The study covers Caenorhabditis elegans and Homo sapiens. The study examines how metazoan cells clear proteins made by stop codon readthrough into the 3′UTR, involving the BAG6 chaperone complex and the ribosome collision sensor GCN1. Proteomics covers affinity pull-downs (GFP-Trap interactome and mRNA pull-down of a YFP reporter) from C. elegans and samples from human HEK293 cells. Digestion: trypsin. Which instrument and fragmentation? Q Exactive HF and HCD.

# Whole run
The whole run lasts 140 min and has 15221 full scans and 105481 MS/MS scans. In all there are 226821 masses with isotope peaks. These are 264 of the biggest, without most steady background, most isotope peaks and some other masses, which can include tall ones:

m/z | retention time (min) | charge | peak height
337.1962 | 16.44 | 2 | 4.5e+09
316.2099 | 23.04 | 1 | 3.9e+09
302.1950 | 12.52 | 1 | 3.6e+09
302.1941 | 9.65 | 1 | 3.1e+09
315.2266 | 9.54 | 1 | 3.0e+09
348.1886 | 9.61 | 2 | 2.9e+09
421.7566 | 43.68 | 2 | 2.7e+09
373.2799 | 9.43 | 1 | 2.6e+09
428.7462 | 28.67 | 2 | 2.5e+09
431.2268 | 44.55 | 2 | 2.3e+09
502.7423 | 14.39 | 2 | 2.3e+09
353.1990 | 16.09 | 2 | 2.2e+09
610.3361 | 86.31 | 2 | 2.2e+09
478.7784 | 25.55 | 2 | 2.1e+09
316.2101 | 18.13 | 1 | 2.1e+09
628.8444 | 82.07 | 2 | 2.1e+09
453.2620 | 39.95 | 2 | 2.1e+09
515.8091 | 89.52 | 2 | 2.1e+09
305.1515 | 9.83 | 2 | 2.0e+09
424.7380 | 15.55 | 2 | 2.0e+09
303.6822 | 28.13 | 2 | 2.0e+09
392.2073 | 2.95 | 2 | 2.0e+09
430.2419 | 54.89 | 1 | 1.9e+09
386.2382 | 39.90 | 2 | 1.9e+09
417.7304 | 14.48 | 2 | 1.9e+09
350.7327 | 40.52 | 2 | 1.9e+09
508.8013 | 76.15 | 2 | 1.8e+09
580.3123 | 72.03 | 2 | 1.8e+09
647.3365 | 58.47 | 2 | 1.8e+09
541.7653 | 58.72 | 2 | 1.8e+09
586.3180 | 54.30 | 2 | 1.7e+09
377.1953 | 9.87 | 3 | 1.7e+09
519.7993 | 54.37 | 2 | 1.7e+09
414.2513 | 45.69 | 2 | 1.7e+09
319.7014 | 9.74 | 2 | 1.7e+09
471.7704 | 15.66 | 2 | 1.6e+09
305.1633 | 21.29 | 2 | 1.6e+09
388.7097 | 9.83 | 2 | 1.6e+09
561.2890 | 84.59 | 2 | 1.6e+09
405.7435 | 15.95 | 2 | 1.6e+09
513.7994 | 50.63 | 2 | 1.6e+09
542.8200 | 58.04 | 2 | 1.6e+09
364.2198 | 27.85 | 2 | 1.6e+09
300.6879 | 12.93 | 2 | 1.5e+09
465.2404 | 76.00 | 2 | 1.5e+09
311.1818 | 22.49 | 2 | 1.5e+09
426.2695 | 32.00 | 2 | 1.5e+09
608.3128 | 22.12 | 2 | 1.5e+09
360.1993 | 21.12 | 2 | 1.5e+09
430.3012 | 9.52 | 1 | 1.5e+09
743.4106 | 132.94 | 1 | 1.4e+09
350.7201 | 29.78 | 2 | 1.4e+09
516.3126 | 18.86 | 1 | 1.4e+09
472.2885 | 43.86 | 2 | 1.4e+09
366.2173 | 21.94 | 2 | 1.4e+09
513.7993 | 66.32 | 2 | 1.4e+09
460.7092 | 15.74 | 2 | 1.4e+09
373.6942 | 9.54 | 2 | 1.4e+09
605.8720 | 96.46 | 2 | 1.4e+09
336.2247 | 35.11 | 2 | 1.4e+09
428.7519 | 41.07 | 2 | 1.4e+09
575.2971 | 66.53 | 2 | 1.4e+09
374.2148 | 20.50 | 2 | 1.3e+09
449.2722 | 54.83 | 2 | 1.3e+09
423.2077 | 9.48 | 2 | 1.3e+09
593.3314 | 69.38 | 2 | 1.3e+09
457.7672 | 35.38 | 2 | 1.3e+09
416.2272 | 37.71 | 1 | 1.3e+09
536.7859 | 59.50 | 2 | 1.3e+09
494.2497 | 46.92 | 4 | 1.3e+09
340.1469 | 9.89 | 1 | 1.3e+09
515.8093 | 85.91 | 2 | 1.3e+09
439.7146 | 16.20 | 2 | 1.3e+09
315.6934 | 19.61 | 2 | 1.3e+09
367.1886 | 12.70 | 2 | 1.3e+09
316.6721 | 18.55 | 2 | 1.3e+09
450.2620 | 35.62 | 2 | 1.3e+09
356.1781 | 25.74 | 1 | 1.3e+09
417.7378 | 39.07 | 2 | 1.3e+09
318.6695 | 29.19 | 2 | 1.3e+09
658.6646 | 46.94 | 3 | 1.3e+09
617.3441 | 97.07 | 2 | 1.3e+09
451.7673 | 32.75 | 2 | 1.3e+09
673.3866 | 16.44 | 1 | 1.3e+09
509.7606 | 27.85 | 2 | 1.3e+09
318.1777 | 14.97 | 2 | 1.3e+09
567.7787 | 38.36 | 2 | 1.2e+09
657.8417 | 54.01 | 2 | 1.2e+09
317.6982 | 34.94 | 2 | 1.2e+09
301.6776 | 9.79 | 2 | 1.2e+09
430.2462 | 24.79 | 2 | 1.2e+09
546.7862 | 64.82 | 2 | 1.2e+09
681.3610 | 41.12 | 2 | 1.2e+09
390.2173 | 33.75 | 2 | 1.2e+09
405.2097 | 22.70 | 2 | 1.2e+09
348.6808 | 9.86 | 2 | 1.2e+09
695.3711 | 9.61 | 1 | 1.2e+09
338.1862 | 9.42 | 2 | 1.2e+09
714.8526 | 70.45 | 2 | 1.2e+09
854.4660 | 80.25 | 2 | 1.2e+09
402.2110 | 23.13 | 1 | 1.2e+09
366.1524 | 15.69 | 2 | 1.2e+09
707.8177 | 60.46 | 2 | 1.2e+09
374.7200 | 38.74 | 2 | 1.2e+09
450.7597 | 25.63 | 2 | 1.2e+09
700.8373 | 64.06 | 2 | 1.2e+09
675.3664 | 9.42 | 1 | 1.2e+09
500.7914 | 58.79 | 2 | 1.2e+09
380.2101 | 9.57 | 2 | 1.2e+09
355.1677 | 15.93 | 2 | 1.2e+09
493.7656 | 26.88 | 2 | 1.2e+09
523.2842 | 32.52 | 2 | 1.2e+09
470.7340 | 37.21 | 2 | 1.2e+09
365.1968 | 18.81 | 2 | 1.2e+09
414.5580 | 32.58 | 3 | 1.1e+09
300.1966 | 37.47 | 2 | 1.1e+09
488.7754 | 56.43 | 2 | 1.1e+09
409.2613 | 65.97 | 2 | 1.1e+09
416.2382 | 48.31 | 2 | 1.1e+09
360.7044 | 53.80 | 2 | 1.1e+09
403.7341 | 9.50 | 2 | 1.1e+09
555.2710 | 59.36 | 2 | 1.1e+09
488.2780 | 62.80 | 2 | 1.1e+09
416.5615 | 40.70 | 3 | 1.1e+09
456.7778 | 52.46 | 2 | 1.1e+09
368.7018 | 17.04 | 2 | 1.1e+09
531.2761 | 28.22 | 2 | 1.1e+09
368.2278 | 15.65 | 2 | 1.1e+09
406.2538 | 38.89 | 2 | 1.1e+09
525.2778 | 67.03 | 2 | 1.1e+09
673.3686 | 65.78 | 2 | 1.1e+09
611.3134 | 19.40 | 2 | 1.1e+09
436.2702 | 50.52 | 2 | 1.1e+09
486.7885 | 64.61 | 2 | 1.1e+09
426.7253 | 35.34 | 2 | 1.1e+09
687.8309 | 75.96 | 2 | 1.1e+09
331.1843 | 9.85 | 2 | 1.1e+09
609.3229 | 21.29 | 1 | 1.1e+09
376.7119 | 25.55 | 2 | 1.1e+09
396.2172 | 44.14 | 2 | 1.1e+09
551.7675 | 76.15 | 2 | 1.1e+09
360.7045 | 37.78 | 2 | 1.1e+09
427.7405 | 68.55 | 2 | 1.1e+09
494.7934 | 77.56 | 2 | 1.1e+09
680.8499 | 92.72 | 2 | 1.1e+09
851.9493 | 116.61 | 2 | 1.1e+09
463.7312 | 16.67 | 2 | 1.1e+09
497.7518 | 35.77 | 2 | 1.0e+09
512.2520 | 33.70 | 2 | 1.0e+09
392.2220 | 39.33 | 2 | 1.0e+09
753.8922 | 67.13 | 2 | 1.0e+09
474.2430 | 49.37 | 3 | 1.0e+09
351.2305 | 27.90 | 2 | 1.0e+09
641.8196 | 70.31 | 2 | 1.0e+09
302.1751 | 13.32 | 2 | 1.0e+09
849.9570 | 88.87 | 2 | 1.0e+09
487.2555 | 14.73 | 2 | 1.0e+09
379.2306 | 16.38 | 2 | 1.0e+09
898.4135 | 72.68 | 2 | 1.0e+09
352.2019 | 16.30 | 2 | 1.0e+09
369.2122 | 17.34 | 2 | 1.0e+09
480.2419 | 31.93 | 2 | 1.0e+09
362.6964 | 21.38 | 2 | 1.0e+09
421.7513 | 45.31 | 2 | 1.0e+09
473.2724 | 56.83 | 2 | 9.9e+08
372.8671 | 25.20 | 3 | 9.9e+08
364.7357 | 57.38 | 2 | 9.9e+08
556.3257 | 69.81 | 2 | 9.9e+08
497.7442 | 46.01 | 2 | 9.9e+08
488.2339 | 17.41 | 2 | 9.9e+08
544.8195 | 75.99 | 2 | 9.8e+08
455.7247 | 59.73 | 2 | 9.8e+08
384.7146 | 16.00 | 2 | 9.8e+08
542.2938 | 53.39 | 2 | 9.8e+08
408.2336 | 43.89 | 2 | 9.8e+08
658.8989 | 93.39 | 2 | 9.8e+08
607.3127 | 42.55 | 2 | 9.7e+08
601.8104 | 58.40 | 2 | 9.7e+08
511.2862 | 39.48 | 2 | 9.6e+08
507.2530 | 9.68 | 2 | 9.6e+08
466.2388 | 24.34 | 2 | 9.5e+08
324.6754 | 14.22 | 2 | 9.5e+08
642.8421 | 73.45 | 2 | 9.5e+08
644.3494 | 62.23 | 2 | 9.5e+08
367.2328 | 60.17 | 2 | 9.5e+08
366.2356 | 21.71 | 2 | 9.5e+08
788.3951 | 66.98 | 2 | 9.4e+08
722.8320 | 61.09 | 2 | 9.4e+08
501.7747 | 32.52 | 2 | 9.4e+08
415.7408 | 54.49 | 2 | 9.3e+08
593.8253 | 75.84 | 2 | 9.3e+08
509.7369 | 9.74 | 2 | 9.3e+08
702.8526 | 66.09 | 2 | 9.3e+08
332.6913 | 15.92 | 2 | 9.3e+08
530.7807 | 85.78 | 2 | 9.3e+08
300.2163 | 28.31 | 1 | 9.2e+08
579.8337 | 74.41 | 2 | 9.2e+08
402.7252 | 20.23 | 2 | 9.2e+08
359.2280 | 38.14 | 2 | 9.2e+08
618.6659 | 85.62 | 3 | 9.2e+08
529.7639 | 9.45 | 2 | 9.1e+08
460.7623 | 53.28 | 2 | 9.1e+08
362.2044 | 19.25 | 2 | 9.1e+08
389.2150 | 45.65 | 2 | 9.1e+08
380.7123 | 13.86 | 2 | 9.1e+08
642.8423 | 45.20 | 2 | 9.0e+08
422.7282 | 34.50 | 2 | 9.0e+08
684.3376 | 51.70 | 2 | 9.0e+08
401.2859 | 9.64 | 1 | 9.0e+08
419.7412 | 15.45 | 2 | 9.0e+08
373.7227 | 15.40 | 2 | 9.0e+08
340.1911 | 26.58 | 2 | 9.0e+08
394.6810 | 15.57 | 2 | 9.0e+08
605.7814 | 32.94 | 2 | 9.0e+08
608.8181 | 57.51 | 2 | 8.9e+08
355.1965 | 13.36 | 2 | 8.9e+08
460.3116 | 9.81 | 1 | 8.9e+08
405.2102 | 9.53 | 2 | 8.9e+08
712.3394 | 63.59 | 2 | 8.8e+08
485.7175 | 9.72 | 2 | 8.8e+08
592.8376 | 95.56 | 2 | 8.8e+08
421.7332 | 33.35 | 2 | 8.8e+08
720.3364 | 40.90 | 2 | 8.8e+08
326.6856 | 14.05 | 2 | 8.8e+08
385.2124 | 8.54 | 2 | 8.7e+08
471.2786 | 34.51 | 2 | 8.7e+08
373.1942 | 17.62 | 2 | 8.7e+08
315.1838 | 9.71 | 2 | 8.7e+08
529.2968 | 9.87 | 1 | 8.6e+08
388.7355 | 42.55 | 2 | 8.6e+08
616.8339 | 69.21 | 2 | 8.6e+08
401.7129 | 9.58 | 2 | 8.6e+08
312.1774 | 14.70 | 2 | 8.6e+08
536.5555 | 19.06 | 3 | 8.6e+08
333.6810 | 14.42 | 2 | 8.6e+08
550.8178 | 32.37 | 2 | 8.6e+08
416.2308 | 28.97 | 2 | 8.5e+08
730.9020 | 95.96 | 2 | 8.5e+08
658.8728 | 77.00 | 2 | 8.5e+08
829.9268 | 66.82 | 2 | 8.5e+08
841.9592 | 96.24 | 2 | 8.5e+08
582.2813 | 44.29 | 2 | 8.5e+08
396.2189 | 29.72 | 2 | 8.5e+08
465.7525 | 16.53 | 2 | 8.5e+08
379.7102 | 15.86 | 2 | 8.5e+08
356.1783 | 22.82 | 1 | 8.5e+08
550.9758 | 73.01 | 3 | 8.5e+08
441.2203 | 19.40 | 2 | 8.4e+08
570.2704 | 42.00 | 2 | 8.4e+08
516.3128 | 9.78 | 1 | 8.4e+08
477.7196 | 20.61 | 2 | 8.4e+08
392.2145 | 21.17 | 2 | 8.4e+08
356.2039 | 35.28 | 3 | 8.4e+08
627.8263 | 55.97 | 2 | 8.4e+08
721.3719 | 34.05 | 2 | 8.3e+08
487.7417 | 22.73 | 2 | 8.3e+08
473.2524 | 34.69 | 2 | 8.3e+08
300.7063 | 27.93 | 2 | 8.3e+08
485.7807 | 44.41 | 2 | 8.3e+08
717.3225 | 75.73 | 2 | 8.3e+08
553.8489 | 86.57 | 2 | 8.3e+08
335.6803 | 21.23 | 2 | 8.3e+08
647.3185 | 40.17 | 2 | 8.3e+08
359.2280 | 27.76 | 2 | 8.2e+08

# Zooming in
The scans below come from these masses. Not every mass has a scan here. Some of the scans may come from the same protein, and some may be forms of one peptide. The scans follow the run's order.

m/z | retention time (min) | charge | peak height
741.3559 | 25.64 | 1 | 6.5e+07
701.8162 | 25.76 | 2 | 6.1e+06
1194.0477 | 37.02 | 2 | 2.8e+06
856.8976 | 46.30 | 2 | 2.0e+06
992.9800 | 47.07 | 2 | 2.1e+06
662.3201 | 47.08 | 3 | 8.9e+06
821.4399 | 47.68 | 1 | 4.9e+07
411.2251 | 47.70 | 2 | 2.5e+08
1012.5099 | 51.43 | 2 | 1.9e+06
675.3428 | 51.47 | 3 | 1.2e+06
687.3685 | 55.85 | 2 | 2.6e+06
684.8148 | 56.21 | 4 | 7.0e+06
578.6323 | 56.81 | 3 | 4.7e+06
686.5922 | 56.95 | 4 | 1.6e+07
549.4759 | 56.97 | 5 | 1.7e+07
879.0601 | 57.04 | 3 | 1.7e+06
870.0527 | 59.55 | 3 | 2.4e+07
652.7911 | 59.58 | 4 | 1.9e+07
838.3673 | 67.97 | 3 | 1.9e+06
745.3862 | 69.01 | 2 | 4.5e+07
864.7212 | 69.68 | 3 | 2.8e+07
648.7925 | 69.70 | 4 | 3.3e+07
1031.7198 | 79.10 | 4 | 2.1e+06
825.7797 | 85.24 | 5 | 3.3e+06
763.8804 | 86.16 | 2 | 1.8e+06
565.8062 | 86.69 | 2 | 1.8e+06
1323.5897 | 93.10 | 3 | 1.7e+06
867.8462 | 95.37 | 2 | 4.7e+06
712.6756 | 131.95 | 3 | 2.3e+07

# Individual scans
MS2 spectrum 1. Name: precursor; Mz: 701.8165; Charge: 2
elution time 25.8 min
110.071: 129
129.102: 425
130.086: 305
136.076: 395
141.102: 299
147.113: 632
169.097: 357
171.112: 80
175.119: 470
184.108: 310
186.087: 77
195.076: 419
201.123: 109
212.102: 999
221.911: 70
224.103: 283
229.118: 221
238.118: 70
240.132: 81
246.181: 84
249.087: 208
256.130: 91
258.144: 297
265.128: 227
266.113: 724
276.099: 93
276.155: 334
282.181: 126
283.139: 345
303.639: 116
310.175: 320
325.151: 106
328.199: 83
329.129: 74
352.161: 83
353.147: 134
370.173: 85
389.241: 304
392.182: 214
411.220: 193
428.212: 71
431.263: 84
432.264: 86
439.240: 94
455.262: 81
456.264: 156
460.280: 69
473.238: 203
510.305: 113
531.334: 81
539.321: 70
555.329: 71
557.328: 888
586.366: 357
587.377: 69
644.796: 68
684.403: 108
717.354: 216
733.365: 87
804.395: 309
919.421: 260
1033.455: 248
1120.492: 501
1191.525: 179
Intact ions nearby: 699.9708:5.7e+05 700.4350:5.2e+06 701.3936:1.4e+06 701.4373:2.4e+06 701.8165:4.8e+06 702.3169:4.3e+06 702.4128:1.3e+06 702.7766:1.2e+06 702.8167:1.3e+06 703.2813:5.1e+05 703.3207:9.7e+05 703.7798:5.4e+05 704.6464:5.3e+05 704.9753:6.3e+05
Fragment matches:
- y1-H2O, 129.102
- y1-NH3, 130.086
- int(PA-CO), 141.102
- y1, 147.113
- int(PA), 169.097
- a2, 184.108
- b2-NH3, 195.076
- b2, 212.102
- int(PAS-H2O), 238.118
- int(PAS), 256.130
- y2-H2O, 258.144
- b3-H2O, 265.128
- b3-NH3, 266.113
- y2, 276.155
- int(PAL), 282.181
- b3, 283.139
- int(C(+57.02)PA), 329.129
- b4-H2O, 352.161
- b4-NH3, 353.147
- b4, 370.173
- y3, 389.241
- int(PALE), 411.220
- y4, 460.280
- y5-H2O, 539.321
- y5, 557.328
- y12^2+, 644.796
- y6, 717.354
- y7, 804.395
- y8, 919.421
- y9, 1033.455
- y10, 1120.492
- y11, 1191.525
Ranked matches:
1. NPASNDSC(+57.02)PALEK | very high, 99%
Protein: Junctophilin-1 (JPH1, Q9HDC5, Homo sapiens)

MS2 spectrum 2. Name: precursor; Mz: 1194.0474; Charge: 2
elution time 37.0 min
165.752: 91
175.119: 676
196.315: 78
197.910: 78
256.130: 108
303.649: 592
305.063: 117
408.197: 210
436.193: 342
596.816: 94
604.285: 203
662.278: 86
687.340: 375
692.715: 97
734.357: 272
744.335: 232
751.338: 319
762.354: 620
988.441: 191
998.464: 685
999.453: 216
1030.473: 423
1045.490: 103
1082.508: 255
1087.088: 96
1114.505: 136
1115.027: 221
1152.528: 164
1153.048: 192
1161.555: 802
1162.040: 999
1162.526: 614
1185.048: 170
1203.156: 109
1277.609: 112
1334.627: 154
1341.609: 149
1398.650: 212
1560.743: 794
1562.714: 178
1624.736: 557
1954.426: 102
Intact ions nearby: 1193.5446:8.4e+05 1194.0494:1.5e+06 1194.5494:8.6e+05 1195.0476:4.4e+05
Fragment matches:
- y1, 175.119
- b3, 256.130
- int(PGSGH), 436.193
- y6-CH4SO, 687.340
- a9, 734.357
- b9-H2O, 744.335
- y6, 751.338
- b9, 762.354
- b11, 988.441
- y20-CH4SO^2+, 998.464
- y20^2+, 1030.473
- b12, 1045.490
- y22-CH4SO^2+, 1082.508
- y22^2+, 1114.505
- prec-NH3^2+, 1185.048
- y12, 1341.609
- y13, 1398.650
- y15-CH4SO, 1560.743
- y15, 1624.736
Ranked matches:
1. ASPAPGSGHPEGPGAHLDM(+15.99)NSLDR via the M+1 peak | high, 90%
Protein: Mitochondrial import receptor subunit TOM70 (TOMM70, O94826, Homo sapiens)

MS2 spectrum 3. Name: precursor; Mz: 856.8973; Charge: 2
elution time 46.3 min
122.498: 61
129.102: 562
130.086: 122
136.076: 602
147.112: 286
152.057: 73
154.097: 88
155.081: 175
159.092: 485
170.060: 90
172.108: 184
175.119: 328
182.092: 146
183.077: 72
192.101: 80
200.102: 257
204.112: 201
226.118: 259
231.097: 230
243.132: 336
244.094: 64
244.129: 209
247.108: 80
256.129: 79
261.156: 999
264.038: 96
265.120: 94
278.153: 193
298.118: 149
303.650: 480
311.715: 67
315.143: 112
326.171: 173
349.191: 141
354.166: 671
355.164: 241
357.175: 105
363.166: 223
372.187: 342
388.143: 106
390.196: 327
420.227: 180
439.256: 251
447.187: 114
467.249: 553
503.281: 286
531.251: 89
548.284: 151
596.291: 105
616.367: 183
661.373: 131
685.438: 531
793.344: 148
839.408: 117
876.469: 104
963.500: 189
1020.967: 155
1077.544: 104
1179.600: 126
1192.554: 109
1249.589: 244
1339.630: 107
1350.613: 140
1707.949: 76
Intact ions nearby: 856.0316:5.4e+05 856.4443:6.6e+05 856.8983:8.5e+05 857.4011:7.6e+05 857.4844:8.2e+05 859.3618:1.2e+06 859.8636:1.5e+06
Fragment matches:
- y1-H2O, 129.102
- y1-NH3, 130.086
- Y immonium, 136.076
- y1, 147.112
- a2, 172.108
- b2-H2O, 182.092
- b2-NH3, 183.077
- b2, 200.102
- y2, 278.153
- y3, 349.191
- b3, 363.166
- int(TGN(+0.98)N), 388.143
- y4, 420.227
- b4-NH3, 447.187
- y5-NH3, 531.251
- y5, 548.284
- y6, 661.373
- y8, 876.469
- y9, 963.500
- y10, 1077.544
- y11, 1192.554
- y12, 1249.589
- y13, 1350.613
Ranked matches:
1. QAYTGN(+0.98)NSSQIQAAMK | high, 90%
2. QAYTGNN(+0.98)SSQIQAAMK | very low, 5%
Protein: Mitochondrial import receptor subunit TOM70 (TOMM70, O94826, Homo sapiens)

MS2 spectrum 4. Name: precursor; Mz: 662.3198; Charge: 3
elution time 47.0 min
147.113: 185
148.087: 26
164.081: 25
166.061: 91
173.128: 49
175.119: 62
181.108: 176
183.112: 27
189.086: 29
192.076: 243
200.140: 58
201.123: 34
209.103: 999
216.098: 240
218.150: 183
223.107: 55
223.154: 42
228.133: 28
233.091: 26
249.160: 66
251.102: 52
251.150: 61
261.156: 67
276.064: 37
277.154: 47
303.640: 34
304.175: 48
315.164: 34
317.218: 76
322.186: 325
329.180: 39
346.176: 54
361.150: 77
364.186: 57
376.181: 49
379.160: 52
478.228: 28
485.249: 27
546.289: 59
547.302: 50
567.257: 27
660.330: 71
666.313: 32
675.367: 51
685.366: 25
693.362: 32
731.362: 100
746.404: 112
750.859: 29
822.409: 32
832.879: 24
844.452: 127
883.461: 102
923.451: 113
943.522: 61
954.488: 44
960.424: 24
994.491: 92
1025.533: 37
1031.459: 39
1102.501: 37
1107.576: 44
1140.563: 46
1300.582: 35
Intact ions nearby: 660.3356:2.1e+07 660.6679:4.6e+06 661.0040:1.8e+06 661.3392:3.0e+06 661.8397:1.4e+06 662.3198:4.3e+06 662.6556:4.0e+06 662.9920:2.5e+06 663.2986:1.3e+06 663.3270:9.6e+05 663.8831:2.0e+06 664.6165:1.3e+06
Fragment matches:
- y1, 147.113
- a2, 181.108
- y2-H2O, 200.140
- y2-NH3, 201.123
- b2, 209.103
- y2, 218.150
- int(YS-CO), 223.107
- int(HL-CO), 223.154
- int(YS-H2O), 233.091
- int(LY-CO), 249.160
- int(YS), 251.102
- int(HL), 251.150
- int(C(+57.02)D), 276.064
- int(LY), 277.154
- b3-H2O, 304.175
- y3, 317.218
- b3, 322.186
- y6-H2O^2+, 329.180
- int(LYS-H2O), 346.176
- int(LYS), 364.186
- b4, 485.249
- y6, 675.367
- b6, 685.366
- y7, 746.404
- y14^2+, 750.859
- y8, 883.461
- b8, 960.424
- y10, 1025.533
- b9, 1031.459
- b10, 1102.501
- y11, 1140.563
- y12, 1300.582
Ranked matches:
1. AHLYSLC(+57.02)DAAHAQTEVAK | very high, 99%
Protein: Mitochondrial import receptor subunit TOM70 (TOMM70, O94826, Homo sapiens)

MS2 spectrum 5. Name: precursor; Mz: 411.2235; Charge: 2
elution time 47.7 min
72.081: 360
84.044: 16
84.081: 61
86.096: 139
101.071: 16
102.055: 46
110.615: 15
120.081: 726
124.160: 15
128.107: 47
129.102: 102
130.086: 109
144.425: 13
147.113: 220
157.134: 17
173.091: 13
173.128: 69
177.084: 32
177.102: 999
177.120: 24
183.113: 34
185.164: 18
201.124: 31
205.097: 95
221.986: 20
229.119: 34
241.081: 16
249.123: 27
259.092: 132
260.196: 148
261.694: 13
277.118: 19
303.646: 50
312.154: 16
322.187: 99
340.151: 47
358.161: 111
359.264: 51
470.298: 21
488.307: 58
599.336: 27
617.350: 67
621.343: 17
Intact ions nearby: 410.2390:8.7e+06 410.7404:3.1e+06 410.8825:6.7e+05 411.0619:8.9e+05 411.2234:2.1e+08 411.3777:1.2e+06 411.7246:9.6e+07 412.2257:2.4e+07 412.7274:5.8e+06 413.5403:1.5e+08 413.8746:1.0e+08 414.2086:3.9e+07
Fragment matches:
- V immonium, 72.081
- E-H2O immonium, 84.044
- K-NH3 immonium, 84.081
- L/I immonium, 86.096
- E immonium, 102.055
- F immonium, 120.081
- y1-H2O, 129.102
- y1-NH3, 130.086
- y1, 147.113
- a2, 177.102
- int(EV-CO), 201.124
- b2, 205.097
- int(EV), 229.119
- int(EE-H2O), 241.081
- int(FE-CO), 249.123
- int(EE), 259.092
- y2, 260.196
- int(FE), 277.118
- int(EEV-H2O), 340.151
- int(EEV), 358.161
- y3, 359.264
- y4-H2O, 470.298
- y4, 488.307
- y5-H2O, 599.336
- y5, 617.350
Ranked matches:
1. GFEEVIK | very high, 99%
Protein: Mitochondrial import receptor subunit TOM70 (TOMM70, O94826, Homo sapiens)

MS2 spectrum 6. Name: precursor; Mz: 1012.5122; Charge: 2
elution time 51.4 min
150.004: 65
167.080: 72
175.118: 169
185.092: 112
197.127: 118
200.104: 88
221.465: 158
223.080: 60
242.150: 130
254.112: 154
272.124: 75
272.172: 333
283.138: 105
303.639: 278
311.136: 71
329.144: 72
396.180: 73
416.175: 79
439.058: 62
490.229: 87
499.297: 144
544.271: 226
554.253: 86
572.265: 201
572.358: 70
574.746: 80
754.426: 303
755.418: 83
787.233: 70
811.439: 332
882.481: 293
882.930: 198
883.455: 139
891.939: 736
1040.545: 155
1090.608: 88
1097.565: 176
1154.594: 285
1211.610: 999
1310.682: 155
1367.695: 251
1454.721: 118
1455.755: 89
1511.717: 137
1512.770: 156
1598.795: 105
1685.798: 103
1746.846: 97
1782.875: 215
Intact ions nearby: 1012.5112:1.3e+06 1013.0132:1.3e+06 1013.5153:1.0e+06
Fragment matches:
- int(PS-H2O), 167.080
- y1, 175.118
- int(PS), 185.092
- int(VP), 197.127
- b3, 242.150
- int(PSS-H2O), 254.112
- int(PSS), 272.124
- y2, 272.172
- int(AGPG), 283.138
- int(PSSG), 329.144
- int(PSSGS), 416.175
- y5, 499.297
- y8, 754.426
- y9, 811.439
- y10, 882.481
- y22-H2O^2+, 882.930
- y22^2+, 891.939
- y12, 1040.545
- y13, 1097.565
- y14, 1154.594
- y15, 1211.610
- y16, 1310.682
- y17, 1367.695
- y18, 1454.721
- y20, 1598.795
- y21, 1685.798
- y22, 1782.875
Ranked matches:
1. AAVPSSGSGVGGGGTAGPGTGGLPR | very high, 99%
Protein: Mitochondrial import receptor subunit TOM70 (TOMM70, O94826, Homo sapiens)

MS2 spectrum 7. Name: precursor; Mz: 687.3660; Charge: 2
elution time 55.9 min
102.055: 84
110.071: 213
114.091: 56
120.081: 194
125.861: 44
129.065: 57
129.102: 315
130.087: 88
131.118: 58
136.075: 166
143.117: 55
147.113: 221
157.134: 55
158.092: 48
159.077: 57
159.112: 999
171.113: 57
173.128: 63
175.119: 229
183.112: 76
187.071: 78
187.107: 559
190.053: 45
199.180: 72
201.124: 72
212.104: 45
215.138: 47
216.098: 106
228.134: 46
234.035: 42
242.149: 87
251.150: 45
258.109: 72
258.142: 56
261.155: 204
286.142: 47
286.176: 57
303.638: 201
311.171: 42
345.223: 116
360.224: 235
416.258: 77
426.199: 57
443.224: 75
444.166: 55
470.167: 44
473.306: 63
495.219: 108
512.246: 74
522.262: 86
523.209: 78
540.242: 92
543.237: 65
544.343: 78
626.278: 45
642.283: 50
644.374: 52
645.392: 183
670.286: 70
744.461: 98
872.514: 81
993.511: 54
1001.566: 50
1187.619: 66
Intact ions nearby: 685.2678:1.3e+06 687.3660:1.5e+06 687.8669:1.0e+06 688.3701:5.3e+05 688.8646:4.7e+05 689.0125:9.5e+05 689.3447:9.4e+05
Fragment matches:
- E immonium, 102.055
- y1-H2O, 129.102
- y1-NH3, 130.087
- int(VA-CO), 143.117
- y1, 147.113
- int(AD-CO), 159.077
- a2, 159.112
- int(VA), 171.113
- int(VT-CO), 173.128
- int(VT-H2O), 183.112
- int(AD), 187.071
- b2, 187.107
- int(VT), 201.124
- int(QV), 228.134
- int(EQ), 258.109
- b3, 258.142
- y2, 261.155
- int(VAD), 286.142
- int(TAI), 286.176
- y3, 360.224
- y4, 473.306
- y5, 544.343
- y6, 645.392
- y7, 744.461
- y8, 872.514
- y9, 1001.566
- y11, 1187.619
Ranked matches:
1. SVADEQVTAIVNK | very high, 99%
Protein: Junctophilin-1 (JPH1, Q9HDC5, Homo sapiens)

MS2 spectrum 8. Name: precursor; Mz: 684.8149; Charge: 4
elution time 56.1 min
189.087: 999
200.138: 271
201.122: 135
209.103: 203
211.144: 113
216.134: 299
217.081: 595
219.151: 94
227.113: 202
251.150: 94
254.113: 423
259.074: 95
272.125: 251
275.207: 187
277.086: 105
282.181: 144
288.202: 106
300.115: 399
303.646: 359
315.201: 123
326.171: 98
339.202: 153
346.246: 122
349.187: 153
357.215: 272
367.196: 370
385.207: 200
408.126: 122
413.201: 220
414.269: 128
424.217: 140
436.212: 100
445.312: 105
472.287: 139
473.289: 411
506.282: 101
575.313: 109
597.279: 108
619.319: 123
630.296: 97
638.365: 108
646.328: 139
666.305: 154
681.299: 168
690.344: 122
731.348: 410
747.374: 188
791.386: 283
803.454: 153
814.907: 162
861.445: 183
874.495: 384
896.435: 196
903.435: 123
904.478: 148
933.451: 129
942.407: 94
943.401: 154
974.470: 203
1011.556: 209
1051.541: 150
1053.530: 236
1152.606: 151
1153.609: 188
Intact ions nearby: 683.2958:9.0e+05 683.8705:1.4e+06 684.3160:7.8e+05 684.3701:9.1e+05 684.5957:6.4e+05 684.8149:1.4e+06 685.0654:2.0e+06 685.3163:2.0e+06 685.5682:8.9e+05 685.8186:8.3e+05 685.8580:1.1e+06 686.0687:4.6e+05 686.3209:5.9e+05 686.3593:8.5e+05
Fragment matches:
- a2, 189.087
- b2, 217.081
- y2, 275.207
- y3, 346.246
- int(MEM(+15.99)), 408.126
- y4, 445.312
- y9^2+, 506.282
- y7, 803.454
- y15^2+, 814.907
- y8, 874.495
- y16^2+, 896.435
- y9, 1011.556
Ranked matches:
1. SEMEM(+15.99)AHLYSLC(+57.02)DAAHAQTEVAKK | low, 60%
2. SEM(+15.99)EMAHLYSLC(+57.02)DAAHAQTEVAKK | very low, 25%
Protein: Mitochondrial import receptor subunit TOM70 (TOMM70, O94826, Homo sapiens)

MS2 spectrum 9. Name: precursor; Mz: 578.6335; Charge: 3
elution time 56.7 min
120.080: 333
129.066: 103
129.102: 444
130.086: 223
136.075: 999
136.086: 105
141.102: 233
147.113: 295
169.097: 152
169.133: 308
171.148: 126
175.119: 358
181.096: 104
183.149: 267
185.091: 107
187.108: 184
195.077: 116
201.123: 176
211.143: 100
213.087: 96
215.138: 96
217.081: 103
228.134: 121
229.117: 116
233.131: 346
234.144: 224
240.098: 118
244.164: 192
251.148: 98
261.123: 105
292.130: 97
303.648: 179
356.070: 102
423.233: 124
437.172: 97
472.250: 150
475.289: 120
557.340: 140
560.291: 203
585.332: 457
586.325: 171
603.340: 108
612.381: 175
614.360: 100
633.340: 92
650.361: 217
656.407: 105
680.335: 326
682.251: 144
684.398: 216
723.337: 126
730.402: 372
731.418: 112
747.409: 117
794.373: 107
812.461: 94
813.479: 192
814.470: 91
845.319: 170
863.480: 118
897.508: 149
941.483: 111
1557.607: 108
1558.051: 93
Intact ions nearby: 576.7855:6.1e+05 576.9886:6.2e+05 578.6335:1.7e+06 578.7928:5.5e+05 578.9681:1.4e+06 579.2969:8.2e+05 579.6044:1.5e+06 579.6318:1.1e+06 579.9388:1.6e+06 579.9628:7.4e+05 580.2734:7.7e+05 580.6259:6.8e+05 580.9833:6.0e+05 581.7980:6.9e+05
Fragment matches:
- y1-H2O, 129.102
- y1-NH3, 130.086
- y1, 147.113
- y2, 234.144
- b4, 472.250
- a5, 557.340
- b5, 585.332
- a6, 656.407
- b6, 684.398
- y6, 723.337
- y7, 794.373
- b7, 812.461
Ranked matches:
1. SRDLLVQQASQ(+0.98)C(+57.02)LSK | high, 95%
Protein: Heterogeneous nuclear ribonucleoprotein U-like protein 2 (HNRNPUL2, Q1KMD3, Homo sapiens)

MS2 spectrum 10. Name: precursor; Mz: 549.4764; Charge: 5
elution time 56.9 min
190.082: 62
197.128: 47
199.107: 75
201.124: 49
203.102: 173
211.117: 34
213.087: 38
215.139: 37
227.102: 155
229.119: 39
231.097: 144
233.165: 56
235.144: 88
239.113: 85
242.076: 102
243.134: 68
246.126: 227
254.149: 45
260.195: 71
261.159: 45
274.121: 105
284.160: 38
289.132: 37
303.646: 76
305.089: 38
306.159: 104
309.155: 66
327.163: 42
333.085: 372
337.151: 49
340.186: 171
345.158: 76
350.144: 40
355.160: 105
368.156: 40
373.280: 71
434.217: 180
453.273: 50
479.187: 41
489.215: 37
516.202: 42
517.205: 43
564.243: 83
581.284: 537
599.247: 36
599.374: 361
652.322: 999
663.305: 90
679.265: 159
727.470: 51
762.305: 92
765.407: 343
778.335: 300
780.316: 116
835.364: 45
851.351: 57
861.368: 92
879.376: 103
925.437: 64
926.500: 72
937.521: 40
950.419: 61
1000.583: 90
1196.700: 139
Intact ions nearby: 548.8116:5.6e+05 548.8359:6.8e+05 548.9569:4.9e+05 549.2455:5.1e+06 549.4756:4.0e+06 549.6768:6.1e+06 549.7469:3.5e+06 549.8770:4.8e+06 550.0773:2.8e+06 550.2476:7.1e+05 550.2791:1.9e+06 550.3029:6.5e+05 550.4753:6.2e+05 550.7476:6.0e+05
Fragment matches:
- a2, 235.144
- y2, 260.195
- int(PVS), 284.160
- int(PEI), 340.186
- int(ETH-H2O), 350.144
- int(ETH), 368.156
- y3, 373.280
- int(PEII), 453.273
- int(REDD), 516.202
- int(YRED), 564.243
- y5, 599.374
- b5, 663.305
- y6, 727.470
- b6, 778.335
- b7-H2O, 861.368
- b7, 879.376
- b8, 950.419
- y8, 1000.583
- y10, 1196.700
Ranked matches:
1. VYREDDTATEETHPVSWKPEIIK | high, 90%
Protein: Pleiotropic regulator 1 (PLRG1, O43660, Homo sapiens)
Looks chimeric with: GDC(+57.02)LAFQMR, charge 2, m/z 549.24; its peaks: y2 306.159, b3 333.085, y3 434.217, b5 517.205, y4 581.284, y5 652.322, y6 765.407, y7 925.437

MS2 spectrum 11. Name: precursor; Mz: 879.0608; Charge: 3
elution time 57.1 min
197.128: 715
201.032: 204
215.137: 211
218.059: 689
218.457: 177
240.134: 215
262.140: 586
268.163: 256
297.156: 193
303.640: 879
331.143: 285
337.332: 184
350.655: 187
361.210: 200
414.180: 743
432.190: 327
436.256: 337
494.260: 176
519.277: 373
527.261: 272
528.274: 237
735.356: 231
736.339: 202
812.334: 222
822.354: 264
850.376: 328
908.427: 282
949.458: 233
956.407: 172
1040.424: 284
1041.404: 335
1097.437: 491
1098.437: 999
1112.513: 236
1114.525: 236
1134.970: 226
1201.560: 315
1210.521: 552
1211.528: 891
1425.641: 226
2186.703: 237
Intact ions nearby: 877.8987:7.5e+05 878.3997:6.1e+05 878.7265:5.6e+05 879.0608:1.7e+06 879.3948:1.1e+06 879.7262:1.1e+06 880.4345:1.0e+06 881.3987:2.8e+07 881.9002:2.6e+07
Fragment matches:
- y2, 262.140
- b3, 268.163
- int(GIC(+57.02)), 331.143
- y3, 361.210
- y5, 519.277
- y7, 735.356
- y8, 850.376
- b9, 908.427
- y9, 949.458
- y18^2+, 1040.424
- y10, 1112.513
Ranked matches:
1. GIPVMGHSEGIC(+57.02)HM(+15.99)YVDSEASVDK via the M+1 peak | high, 85%
Protein: Delta-1-pyrroline-5-carboxylate synthase (ALDH18A1, P54886, Homo sapiens)

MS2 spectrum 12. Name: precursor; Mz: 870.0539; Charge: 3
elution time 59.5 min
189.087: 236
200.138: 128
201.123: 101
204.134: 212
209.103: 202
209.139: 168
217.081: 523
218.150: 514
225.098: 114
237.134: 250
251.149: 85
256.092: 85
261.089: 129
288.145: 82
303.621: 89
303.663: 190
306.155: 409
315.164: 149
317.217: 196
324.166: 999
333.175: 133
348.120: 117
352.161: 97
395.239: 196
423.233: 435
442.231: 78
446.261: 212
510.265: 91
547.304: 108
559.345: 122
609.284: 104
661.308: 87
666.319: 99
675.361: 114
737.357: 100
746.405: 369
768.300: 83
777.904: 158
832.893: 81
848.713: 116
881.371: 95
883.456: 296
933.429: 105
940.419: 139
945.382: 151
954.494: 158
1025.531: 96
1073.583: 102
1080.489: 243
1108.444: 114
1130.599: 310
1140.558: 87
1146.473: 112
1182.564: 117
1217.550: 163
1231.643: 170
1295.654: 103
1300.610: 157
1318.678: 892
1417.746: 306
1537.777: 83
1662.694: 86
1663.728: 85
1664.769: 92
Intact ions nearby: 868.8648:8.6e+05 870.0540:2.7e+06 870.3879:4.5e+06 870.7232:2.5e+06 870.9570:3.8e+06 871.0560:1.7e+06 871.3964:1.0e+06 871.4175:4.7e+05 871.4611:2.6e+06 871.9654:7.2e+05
Compared with scan 4, this peptide measures about 623.20 Da heavier. Shared peaks include scan 4's y2, y3, y6, y7, y8, y10, y11 and y12. Shifted by that mass: that scan's b3 to 945.382 (b8 here), b4 to 1108.444 (b9 here).
Fragment matches:
- a2, 189.087
- y2-H2O, 200.138
- y2-NH3, 201.123
- b2, 217.081
- y2, 218.150
- y3, 317.217
- b3, 348.120
- y8^2+, 442.231
- y4, 446.261
- y5, 547.304
- y6, 675.361
- y7, 746.405
- b7-CH4SO, 768.300
- prec-CH4SO^3+, 848.713
- y8, 883.456
- b8, 945.382
- y9, 954.494
- y10, 1025.531
- b9, 1108.444
- y11, 1140.558
- b20^2+, 1146.473
- y12, 1300.610
Ranked matches:
1. SEMEM(+15.99)AHLYSLC(+57.02)DAAHAQTEVAK | high, 95%
Protein: Mitochondrial import receptor subunit TOM70 (TOMM70, O94826, Homo sapiens)

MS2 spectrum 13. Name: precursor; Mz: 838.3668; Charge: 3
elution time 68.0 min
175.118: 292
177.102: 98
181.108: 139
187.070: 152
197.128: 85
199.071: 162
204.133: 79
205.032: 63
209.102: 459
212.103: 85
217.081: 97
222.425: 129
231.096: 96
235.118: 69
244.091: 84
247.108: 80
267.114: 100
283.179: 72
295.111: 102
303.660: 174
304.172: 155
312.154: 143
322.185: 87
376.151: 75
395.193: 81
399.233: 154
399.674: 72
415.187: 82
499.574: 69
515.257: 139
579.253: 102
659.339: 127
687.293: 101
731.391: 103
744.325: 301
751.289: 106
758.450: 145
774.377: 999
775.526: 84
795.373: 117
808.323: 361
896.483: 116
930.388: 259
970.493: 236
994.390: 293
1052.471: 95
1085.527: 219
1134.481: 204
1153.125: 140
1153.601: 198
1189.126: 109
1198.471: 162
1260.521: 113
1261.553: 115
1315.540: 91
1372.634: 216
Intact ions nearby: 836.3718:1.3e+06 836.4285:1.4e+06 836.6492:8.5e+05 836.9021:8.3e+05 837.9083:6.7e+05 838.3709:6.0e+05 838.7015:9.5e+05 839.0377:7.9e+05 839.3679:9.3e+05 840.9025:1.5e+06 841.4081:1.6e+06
Fragment matches:
- y1, 175.118
- int(GEG), 244.091
- int(DPV), 312.154
- y6^2+, 376.151
- b3, 399.233
- y3-NH3, 415.187
- y4-CH4SO, 515.257
- y4, 579.253
- b5, 659.339
- int(PYDPVD), 687.293
- y7-CH4SO, 744.325
- y6, 751.289
- b6, 774.377
- y7, 808.323
- y9-CH4SO, 930.388
- b8, 970.493
- y9, 994.390
- b9, 1085.527
- y11-CH4SO, 1134.481
- y11, 1198.471
- b12, 1372.634
Ranked matches:
1. RELPYDPVDTEGFGEGGDM(+15.99)QER | very high, 99%
Protein: Nitric oxide-associated protein 1 (NOA1, Q8NC60, Homo sapiens)

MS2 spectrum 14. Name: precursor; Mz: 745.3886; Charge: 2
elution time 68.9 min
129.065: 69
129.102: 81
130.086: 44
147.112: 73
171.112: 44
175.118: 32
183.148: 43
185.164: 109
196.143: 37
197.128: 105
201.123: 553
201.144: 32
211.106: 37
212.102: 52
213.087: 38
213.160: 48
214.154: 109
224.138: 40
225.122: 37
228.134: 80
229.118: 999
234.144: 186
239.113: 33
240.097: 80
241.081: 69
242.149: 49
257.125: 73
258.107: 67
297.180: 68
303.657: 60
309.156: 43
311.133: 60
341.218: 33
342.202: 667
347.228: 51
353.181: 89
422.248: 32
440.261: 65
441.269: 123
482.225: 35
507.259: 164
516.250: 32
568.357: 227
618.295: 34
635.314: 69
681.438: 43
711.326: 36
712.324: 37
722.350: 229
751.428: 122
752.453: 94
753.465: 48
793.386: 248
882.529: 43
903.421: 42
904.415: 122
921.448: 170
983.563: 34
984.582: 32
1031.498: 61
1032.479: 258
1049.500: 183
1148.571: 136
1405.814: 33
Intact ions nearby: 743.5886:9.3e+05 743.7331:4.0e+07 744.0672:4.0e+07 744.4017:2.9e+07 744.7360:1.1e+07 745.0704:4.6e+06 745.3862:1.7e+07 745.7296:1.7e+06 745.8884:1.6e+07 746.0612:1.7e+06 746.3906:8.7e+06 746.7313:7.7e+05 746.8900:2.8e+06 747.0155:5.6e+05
Fragment matches:
- y1-H2O, 129.102
- y1-NH3, 130.086
- y1, 147.112
- int(LV-CO), 185.164
- a2, 201.123
- b2-H2O, 211.106
- int(LV), 213.160
- int(VQ), 228.134
- b2, 229.118
- y2, 234.144
- int(QQ), 257.125
- int(LVQ), 341.218
- b3, 342.202
- y3, 347.228
- b4, 441.269
- y4, 507.259
- y9-H2O^2+, 516.250
- y5-NH3, 618.295
- y5, 635.314
- y6, 722.350
- y7, 793.386
- y8-NH3, 904.415
- y8, 921.448
- y9-H2O, 1031.498
- y9-NH3, 1032.479
- y9, 1049.500
- y10, 1148.571
Ranked matches:
1. DLLVQQASQC(+57.02)LSK | very high, 99%
Protein: Heterogeneous nuclear ribonucleoprotein U-like protein 2 (HNRNPUL2, Q1KMD3, Homo sapiens)

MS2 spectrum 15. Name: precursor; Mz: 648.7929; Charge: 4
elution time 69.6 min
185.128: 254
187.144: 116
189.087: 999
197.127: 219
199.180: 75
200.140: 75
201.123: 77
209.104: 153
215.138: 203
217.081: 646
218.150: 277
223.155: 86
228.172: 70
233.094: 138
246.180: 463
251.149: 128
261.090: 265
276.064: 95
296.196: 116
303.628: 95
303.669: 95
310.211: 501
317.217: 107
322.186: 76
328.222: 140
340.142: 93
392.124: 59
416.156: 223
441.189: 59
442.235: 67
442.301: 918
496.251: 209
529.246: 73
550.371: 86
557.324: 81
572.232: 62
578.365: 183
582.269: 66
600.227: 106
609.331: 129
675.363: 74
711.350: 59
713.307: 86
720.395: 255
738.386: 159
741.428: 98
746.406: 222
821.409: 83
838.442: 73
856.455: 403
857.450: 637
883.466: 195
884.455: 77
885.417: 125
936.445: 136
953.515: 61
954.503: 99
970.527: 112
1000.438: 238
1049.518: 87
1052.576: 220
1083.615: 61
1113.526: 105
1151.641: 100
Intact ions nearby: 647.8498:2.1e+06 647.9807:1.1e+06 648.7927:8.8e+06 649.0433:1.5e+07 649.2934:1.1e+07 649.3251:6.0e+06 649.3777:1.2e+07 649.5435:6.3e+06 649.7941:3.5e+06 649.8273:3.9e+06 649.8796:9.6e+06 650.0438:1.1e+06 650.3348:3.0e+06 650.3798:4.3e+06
Against scan 12, this peptide measures about 16.00 Da lighter. Shared peaks include that scan's b2, y2, y3, y6, y7, y8, y8^2+ and y9.
Fragment matches:
- a2, 189.087
- y2-H2O, 200.140
- y2-NH3, 201.123
- b2, 217.081
- y2, 218.150
- y3, 317.217
- int(AHL), 322.186
- int(MAH), 340.142
- y8^2+, 442.235
- y6, 675.363
- y7, 746.406
- y8, 883.466
- y9, 954.503
Ranked matches:
1. SEMEMAHLYSLC(+57.02)DAAHAQTEVAK | high, 90%
Protein: Mitochondrial import receptor subunit TOM70 (TOMM70, O94826, Homo sapiens)
Looks chimeric with: LALDM(+15.99)EISAYR, charge 2, m/z 649.32; its peaks: b2 185.128, y4 496.251, y5 609.331, y7 885.417, y8 1000.438, y9 1113.526

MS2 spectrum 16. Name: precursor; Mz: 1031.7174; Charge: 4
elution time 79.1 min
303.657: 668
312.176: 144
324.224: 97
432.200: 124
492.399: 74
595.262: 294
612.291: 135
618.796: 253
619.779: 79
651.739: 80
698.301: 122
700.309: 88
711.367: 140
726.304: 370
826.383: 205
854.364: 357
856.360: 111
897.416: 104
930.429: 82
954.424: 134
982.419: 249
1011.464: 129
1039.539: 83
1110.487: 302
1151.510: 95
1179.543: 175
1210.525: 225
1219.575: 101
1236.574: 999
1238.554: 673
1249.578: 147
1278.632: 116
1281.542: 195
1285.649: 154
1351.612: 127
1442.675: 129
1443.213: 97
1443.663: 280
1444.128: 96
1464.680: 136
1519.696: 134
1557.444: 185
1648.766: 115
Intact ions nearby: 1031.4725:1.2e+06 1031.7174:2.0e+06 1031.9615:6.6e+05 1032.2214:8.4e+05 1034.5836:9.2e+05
Fragment matches:
- y2, 312.176
- int(PLL), 324.224
- b4, 432.200
- b5, 595.262
- y4, 612.291
- y10^2+, 618.796
- b10^2+, 619.779
- y5, 711.367
- b6, 726.304
- y6, 826.383
- b7, 854.364
- y7, 897.416
- b16-H2O^2+, 930.429
- a8, 954.424
- b8, 982.419
- y8, 1011.464
- b9, 1110.487
- y10-NH3, 1219.575
- y10, 1236.574
- b10, 1238.554
- y22^2+, 1281.542
- y11, 1351.612
- b25^2+, 1444.128
- y12, 1464.680
- b14, 1648.766
Ranked matches:
1. RGSMYMQQQQPLLSTQDFN(+0.98)M(+15.99)AADIDPQNADVYHHR via the M+1 peak | low, 60%
2. RGSMYMQQQQPLLSTQ(+0.98)DFNM(+15.99)AADIDPQNADVYHHR via the M+1 peak | very low, 15%
3. RGSMYMQQQQPLLSTQDFNM(+15.99)AADIDPQNADVYHHR via the M+2 peak | very low, 10%
Protein: Mitochondrial import receptor subunit TOM70 (TOMM70, O94826, Homo sapiens)

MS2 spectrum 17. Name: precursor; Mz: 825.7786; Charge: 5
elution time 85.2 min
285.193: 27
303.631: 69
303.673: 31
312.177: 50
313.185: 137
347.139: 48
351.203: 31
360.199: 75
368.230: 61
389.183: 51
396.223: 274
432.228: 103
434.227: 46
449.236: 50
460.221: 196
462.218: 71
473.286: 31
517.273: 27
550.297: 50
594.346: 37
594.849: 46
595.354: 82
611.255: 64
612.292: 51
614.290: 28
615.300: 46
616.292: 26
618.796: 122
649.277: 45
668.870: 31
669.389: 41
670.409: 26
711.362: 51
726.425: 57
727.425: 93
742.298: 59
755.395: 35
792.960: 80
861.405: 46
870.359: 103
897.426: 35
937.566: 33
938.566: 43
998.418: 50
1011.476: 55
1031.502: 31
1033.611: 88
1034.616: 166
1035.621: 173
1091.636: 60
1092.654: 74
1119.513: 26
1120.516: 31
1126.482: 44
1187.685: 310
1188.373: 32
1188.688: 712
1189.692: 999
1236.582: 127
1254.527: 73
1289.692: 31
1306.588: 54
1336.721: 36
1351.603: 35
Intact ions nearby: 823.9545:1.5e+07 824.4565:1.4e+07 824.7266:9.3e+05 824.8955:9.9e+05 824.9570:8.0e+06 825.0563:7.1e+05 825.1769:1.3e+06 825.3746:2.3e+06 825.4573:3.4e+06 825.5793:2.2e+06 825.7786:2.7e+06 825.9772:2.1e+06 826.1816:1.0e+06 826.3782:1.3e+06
Fragment matches:
- y2, 312.177
- y3, 449.236
- b5, 611.255
- y4, 612.292
- y10^2+, 618.796
- y5, 711.362
- b6, 742.298
- y15^2+, 861.405
- b7, 870.359
- y7, 897.426
- b8, 998.418
- y8, 1011.476
- b9, 1126.482
- y10, 1236.582
- b10, 1254.527
- b11, 1351.603
Ranked matches:
1. RGSM(+15.99)YMQQQQPLLSTQDFNMAADIDPQNADVYHHR via the M+3 peak | moderate, 75%
2. RGSMYM(+15.99)QQQQPLLSTQDFNMAADIDPQNADVYHHR via the M+3 peak | very low, 5%
Protein: Mitochondrial import receptor subunit TOM70 (TOMM70, O94826, Homo sapiens)

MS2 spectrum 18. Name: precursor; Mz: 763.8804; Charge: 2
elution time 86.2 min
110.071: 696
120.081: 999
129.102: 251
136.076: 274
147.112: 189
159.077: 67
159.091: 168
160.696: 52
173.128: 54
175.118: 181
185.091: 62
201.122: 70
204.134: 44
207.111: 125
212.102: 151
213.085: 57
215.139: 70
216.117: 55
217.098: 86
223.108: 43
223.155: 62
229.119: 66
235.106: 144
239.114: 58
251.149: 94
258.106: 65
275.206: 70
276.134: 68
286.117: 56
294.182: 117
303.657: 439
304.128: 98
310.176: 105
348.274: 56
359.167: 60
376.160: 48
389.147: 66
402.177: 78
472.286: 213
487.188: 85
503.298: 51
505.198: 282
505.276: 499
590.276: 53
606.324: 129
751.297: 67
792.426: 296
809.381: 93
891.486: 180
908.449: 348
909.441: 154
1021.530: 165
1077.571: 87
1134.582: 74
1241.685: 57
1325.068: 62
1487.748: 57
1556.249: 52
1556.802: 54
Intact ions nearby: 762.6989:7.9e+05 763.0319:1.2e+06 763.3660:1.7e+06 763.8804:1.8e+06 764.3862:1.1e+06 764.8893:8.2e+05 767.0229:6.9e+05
Fragment matches:
- F immonium, 120.081
- y1-H2O, 129.102
- y1, 147.112
- W immonium, 159.091
- a2, 207.111
- b2-H2O, 217.098
- b2, 235.106
- y2, 294.182
- b3-H2O, 304.128
- int(SAGW), 402.177
- y4, 505.276
- y5, 606.324
- y7, 792.426
- y8, 891.486
- y9, 1077.571
- y10, 1134.582
Ranked matches:
1. FSSAGWVSVTPNFK | very high, 99%
Protein: Nitric oxide-associated protein 1 (NOA1, Q8NC60, Homo sapiens)

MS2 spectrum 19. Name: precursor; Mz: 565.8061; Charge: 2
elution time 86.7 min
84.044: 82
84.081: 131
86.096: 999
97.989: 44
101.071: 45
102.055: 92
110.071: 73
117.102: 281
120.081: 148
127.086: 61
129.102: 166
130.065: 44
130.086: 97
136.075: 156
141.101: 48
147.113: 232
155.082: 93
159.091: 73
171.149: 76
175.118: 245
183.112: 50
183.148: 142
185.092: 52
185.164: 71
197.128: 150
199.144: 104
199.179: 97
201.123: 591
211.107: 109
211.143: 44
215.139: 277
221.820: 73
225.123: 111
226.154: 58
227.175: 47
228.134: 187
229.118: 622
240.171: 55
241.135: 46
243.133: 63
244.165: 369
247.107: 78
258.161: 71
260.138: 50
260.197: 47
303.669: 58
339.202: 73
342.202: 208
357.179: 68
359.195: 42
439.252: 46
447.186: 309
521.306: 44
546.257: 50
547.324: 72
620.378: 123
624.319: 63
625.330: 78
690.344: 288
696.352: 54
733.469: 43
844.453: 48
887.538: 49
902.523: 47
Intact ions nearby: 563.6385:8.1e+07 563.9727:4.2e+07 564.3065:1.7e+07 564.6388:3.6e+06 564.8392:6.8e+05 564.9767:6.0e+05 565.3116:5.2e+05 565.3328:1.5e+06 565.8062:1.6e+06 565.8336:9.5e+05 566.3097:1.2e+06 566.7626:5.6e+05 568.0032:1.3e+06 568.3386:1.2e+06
Fragment matches:
- K-NH3 immonium, 84.081
- L/I immonium, 86.096
- F immonium, 120.081
- y1-H2O, 129.102
- y1-NH3, 130.086
- y1, 147.113
- int(PS), 185.092
- int(VP), 197.128
- int(IL-CO), 199.179
- a2, 201.123
- b2-H2O, 211.107
- y2-H2O, 226.154
- int(IL), 227.175
- b2, 229.118
- y2, 244.165
- b3, 342.202
- y3, 359.195
- int(PSFD), 447.186
- y6, 690.344
Ranked matches:
1. DILVPSFDPK | high, 90%
Protein: Alpha-1,6-mannosylglycoprotein 6-beta-N-acetylglucosaminyltransferase A (MGAT5, Q09328, Homo sapiens)

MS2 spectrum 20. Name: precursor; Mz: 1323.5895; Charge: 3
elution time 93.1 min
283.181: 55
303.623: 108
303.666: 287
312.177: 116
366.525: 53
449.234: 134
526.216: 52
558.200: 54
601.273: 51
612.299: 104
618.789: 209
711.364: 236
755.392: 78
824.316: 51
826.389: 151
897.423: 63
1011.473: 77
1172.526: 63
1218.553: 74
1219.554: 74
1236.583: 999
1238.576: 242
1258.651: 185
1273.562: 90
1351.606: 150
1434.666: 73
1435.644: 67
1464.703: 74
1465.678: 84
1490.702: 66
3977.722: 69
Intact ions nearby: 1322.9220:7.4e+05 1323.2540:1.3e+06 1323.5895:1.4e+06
Fragment matches:
- y2, 312.177
- y3, 449.234
- y4, 612.299
- y10^2+, 618.789
- y5, 711.364
- y6, 826.389
- y7, 897.423
- y8, 1011.473
- y10-H2O, 1218.553
- y10-NH3, 1219.554
- y10, 1236.583
- y11, 1351.606
- y25^2+, 1434.666
- y12, 1464.703
Ranked matches:
1. GSMYM(+15.99)QQQQPLLSTQDFNMAADIDPQNADVYHHR via the M+3 peak | very low, 35%
2. GSM(+15.99)YMQQQQPLLSTQDFNMAADIDPQNADVYHHR via the M+3 peak | very low, 30%
Protein: Mitochondrial import receptor subunit TOM70 (TOMM70, O94826, Homo sapiens), if the peptide is right

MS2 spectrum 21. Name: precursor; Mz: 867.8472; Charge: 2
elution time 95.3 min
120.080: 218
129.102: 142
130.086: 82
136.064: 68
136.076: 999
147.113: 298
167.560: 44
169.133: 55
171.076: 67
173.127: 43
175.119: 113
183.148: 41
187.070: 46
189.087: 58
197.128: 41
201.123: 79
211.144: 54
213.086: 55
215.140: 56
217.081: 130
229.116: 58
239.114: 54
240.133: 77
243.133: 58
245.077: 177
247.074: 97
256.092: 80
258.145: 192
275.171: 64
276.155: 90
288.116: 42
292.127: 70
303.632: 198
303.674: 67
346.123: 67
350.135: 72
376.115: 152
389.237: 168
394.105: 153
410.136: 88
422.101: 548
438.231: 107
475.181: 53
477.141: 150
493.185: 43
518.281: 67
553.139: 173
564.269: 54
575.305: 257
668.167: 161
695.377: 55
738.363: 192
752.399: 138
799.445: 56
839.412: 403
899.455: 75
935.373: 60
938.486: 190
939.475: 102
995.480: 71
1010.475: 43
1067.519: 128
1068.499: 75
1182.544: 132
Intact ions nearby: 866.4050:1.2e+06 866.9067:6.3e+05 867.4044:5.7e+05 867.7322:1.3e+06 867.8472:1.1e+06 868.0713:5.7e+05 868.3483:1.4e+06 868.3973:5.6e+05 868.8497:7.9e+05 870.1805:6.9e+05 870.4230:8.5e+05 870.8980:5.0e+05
Fragment matches:
- y1-H2O, 129.102
- y1-NH3, 130.086
- Y immonium, 136.076
- y1, 147.113
- int(VT-CO), 173.127
- int(GE), 187.070
- int(VT), 201.123
- int(EL-CO), 215.140
- int(DE-CO), 217.081
- int(EV), 229.116
- int(EL), 243.133
- int(DE), 245.077
- int(MD), 247.074
- y2-H2O, 258.145
- y2, 276.155
- int(YGE), 350.135
- int(MDE), 376.115
- y3, 389.237
- a3, 394.105
- int(DYM), 410.136
- b3, 422.101
- int(MDEV), 475.181
- y4, 518.281
- b4, 553.139
- y5, 575.305
- b5, 668.167
- y6, 738.363
- y7, 839.412
- y8, 938.486
- y9, 1067.519
- y10, 1182.544
Ranked matches:
1. C(+39.99)DYMDEVTYGELEK | moderate, 70%
Protein: Heterogeneous nuclear ribonucleoprotein U-like protein 2 (HNRNPUL2, Q1KMD3, Homo sapiens), if the peptide is right

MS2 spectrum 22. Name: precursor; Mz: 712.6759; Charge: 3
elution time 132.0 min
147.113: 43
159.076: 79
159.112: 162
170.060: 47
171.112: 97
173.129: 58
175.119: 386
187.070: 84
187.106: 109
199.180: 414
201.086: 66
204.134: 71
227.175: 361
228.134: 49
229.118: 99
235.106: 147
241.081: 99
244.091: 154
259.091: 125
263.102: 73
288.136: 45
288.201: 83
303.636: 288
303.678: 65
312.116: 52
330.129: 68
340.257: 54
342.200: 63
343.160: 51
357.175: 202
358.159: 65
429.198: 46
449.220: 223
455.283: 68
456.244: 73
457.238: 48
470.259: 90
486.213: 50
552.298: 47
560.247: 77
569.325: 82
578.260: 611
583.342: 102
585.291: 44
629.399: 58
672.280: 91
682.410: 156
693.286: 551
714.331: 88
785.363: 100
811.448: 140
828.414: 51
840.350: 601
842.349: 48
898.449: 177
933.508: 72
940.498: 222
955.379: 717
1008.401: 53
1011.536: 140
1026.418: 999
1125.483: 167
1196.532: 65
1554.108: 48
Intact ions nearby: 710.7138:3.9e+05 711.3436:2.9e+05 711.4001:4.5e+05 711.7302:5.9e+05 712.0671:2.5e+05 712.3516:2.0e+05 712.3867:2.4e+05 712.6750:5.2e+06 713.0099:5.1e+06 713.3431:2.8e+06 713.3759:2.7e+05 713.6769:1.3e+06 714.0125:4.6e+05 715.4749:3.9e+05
Fragment matches: no assignments
Ranked matches: no peptide assigned

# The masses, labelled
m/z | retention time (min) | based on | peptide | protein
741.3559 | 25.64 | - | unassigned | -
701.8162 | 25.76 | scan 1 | NPASNDSC(+57.02)PALEK | JPH1
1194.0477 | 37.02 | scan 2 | ASPAPGSGHPEGPGAHLDM(+15.99)NSLDR via the M+1 peak | TOMM70
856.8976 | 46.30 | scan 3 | QAYTGN(+0.98)NSSQIQAAMK (site uncertain) | TOMM70
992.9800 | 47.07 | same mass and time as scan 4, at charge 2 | AHLYSLC(+57.02)DAAHAQTEVAK | TOMM70
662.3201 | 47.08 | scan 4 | AHLYSLC(+57.02)DAAHAQTEVAK | TOMM70
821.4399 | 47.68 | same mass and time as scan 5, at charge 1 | GFEEVIK | TOMM70
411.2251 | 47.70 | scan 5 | GFEEVIK | TOMM70
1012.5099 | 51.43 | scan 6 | AAVPSSGSGVGGGGTAGPGTGGLPR | TOMM70
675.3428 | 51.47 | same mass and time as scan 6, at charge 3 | AAVPSSGSGVGGGGTAGPGTGGLPR | TOMM70
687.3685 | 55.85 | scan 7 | SVADEQVTAIVNK | JPH1
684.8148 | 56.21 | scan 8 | SEMEM(+15.99)AHLYSLC(+57.02)DAAHAQTEVAKK (site uncertain) | TOMM70
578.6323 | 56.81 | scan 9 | SRDLLVQQASQ(+0.98)C(+57.02)LSK | HNRNPUL2
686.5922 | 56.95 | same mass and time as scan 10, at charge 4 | VYREDDTATEETHPVSWKPEIIK | PLRG1
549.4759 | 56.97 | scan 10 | VYREDDTATEETHPVSWKPEIIK | PLRG1
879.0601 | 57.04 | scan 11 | GIPVMGHSEGIC(+57.02)HM(+15.99)YVDSEASVDK via the M+1 peak | ALDH18A1
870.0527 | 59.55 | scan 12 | SEMEM(+15.99)AHLYSLC(+57.02)DAAHAQTEVAK | TOMM70
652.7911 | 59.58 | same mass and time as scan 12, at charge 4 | SEMEM(+15.99)AHLYSLC(+57.02)DAAHAQTEVAK | TOMM70
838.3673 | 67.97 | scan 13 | RELPYDPVDTEGFGEGGDM(+15.99)QER | NOA1
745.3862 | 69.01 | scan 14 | DLLVQQASQC(+57.02)LSK | HNRNPUL2
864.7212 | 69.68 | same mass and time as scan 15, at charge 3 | SEMEMAHLYSLC(+57.02)DAAHAQTEVAK | TOMM70
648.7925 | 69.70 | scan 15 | SEMEMAHLYSLC(+57.02)DAAHAQTEVAK | TOMM70
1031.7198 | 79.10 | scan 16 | RGSMYMQQQQPLLSTQDFN(+0.98)M(+15.99)AADIDPQNADVYHHR via the M+1 peak (uncertain) | TOMM70
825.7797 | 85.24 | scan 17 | RGSM(+15.99)YMQQQQPLLSTQDFNMAADIDPQNADVYHHR via the M+3 peak (site uncertain) | TOMM70
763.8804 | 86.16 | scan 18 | FSSAGWVSVTPNFK | NOA1
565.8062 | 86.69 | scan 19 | DILVPSFDPK | MGAT5
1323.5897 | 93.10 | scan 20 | GSMYM(+15.99)QQQQPLLSTQDFNMAADIDPQNADVYHHR via the M+3 peak (only a guess) | TOMM70, if the peptide is right
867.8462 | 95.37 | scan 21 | C(+39.99)DYMDEVTYGELEK (uncertain) | HNRNPUL2, if the peptide is right
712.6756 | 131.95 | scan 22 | unassigned | -

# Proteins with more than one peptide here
- Scans 1 and 7: 2 peptides of Junctophilin-1 (JPH1, Q9HDC5, Homo sapiens). These scans cover residues 500-512 and 619-631 of its 661 residues.
- Scans 2, 3, 4, 5, 6, 8, 12, 15, 16 and 17: 8 peptides of Mitochondrial import receptor subunit TOM70 (TOMM70, O94826, Homo sapiens). These scans cover residues 14-38, 90-113, 373-407, 448-470 and 577-600 of its 608 residues. Scan 20 may belong here too.
- Scans 9 and 14: 2 peptides of Heterogeneous nuclear ribonucleoprotein U-like protein 2 (HNRNPUL2, Q1KMD3, Homo sapiens). These scans cover residues 507-521 of its 747 residues. Scan 21 may belong here too.
- Scans 13 and 18: 2 peptides of Nitric oxide-associated protein 1 (NOA1, Q8NC60, Homo sapiens). These scans cover residues 50-71 and 625-638 of its 698 residues.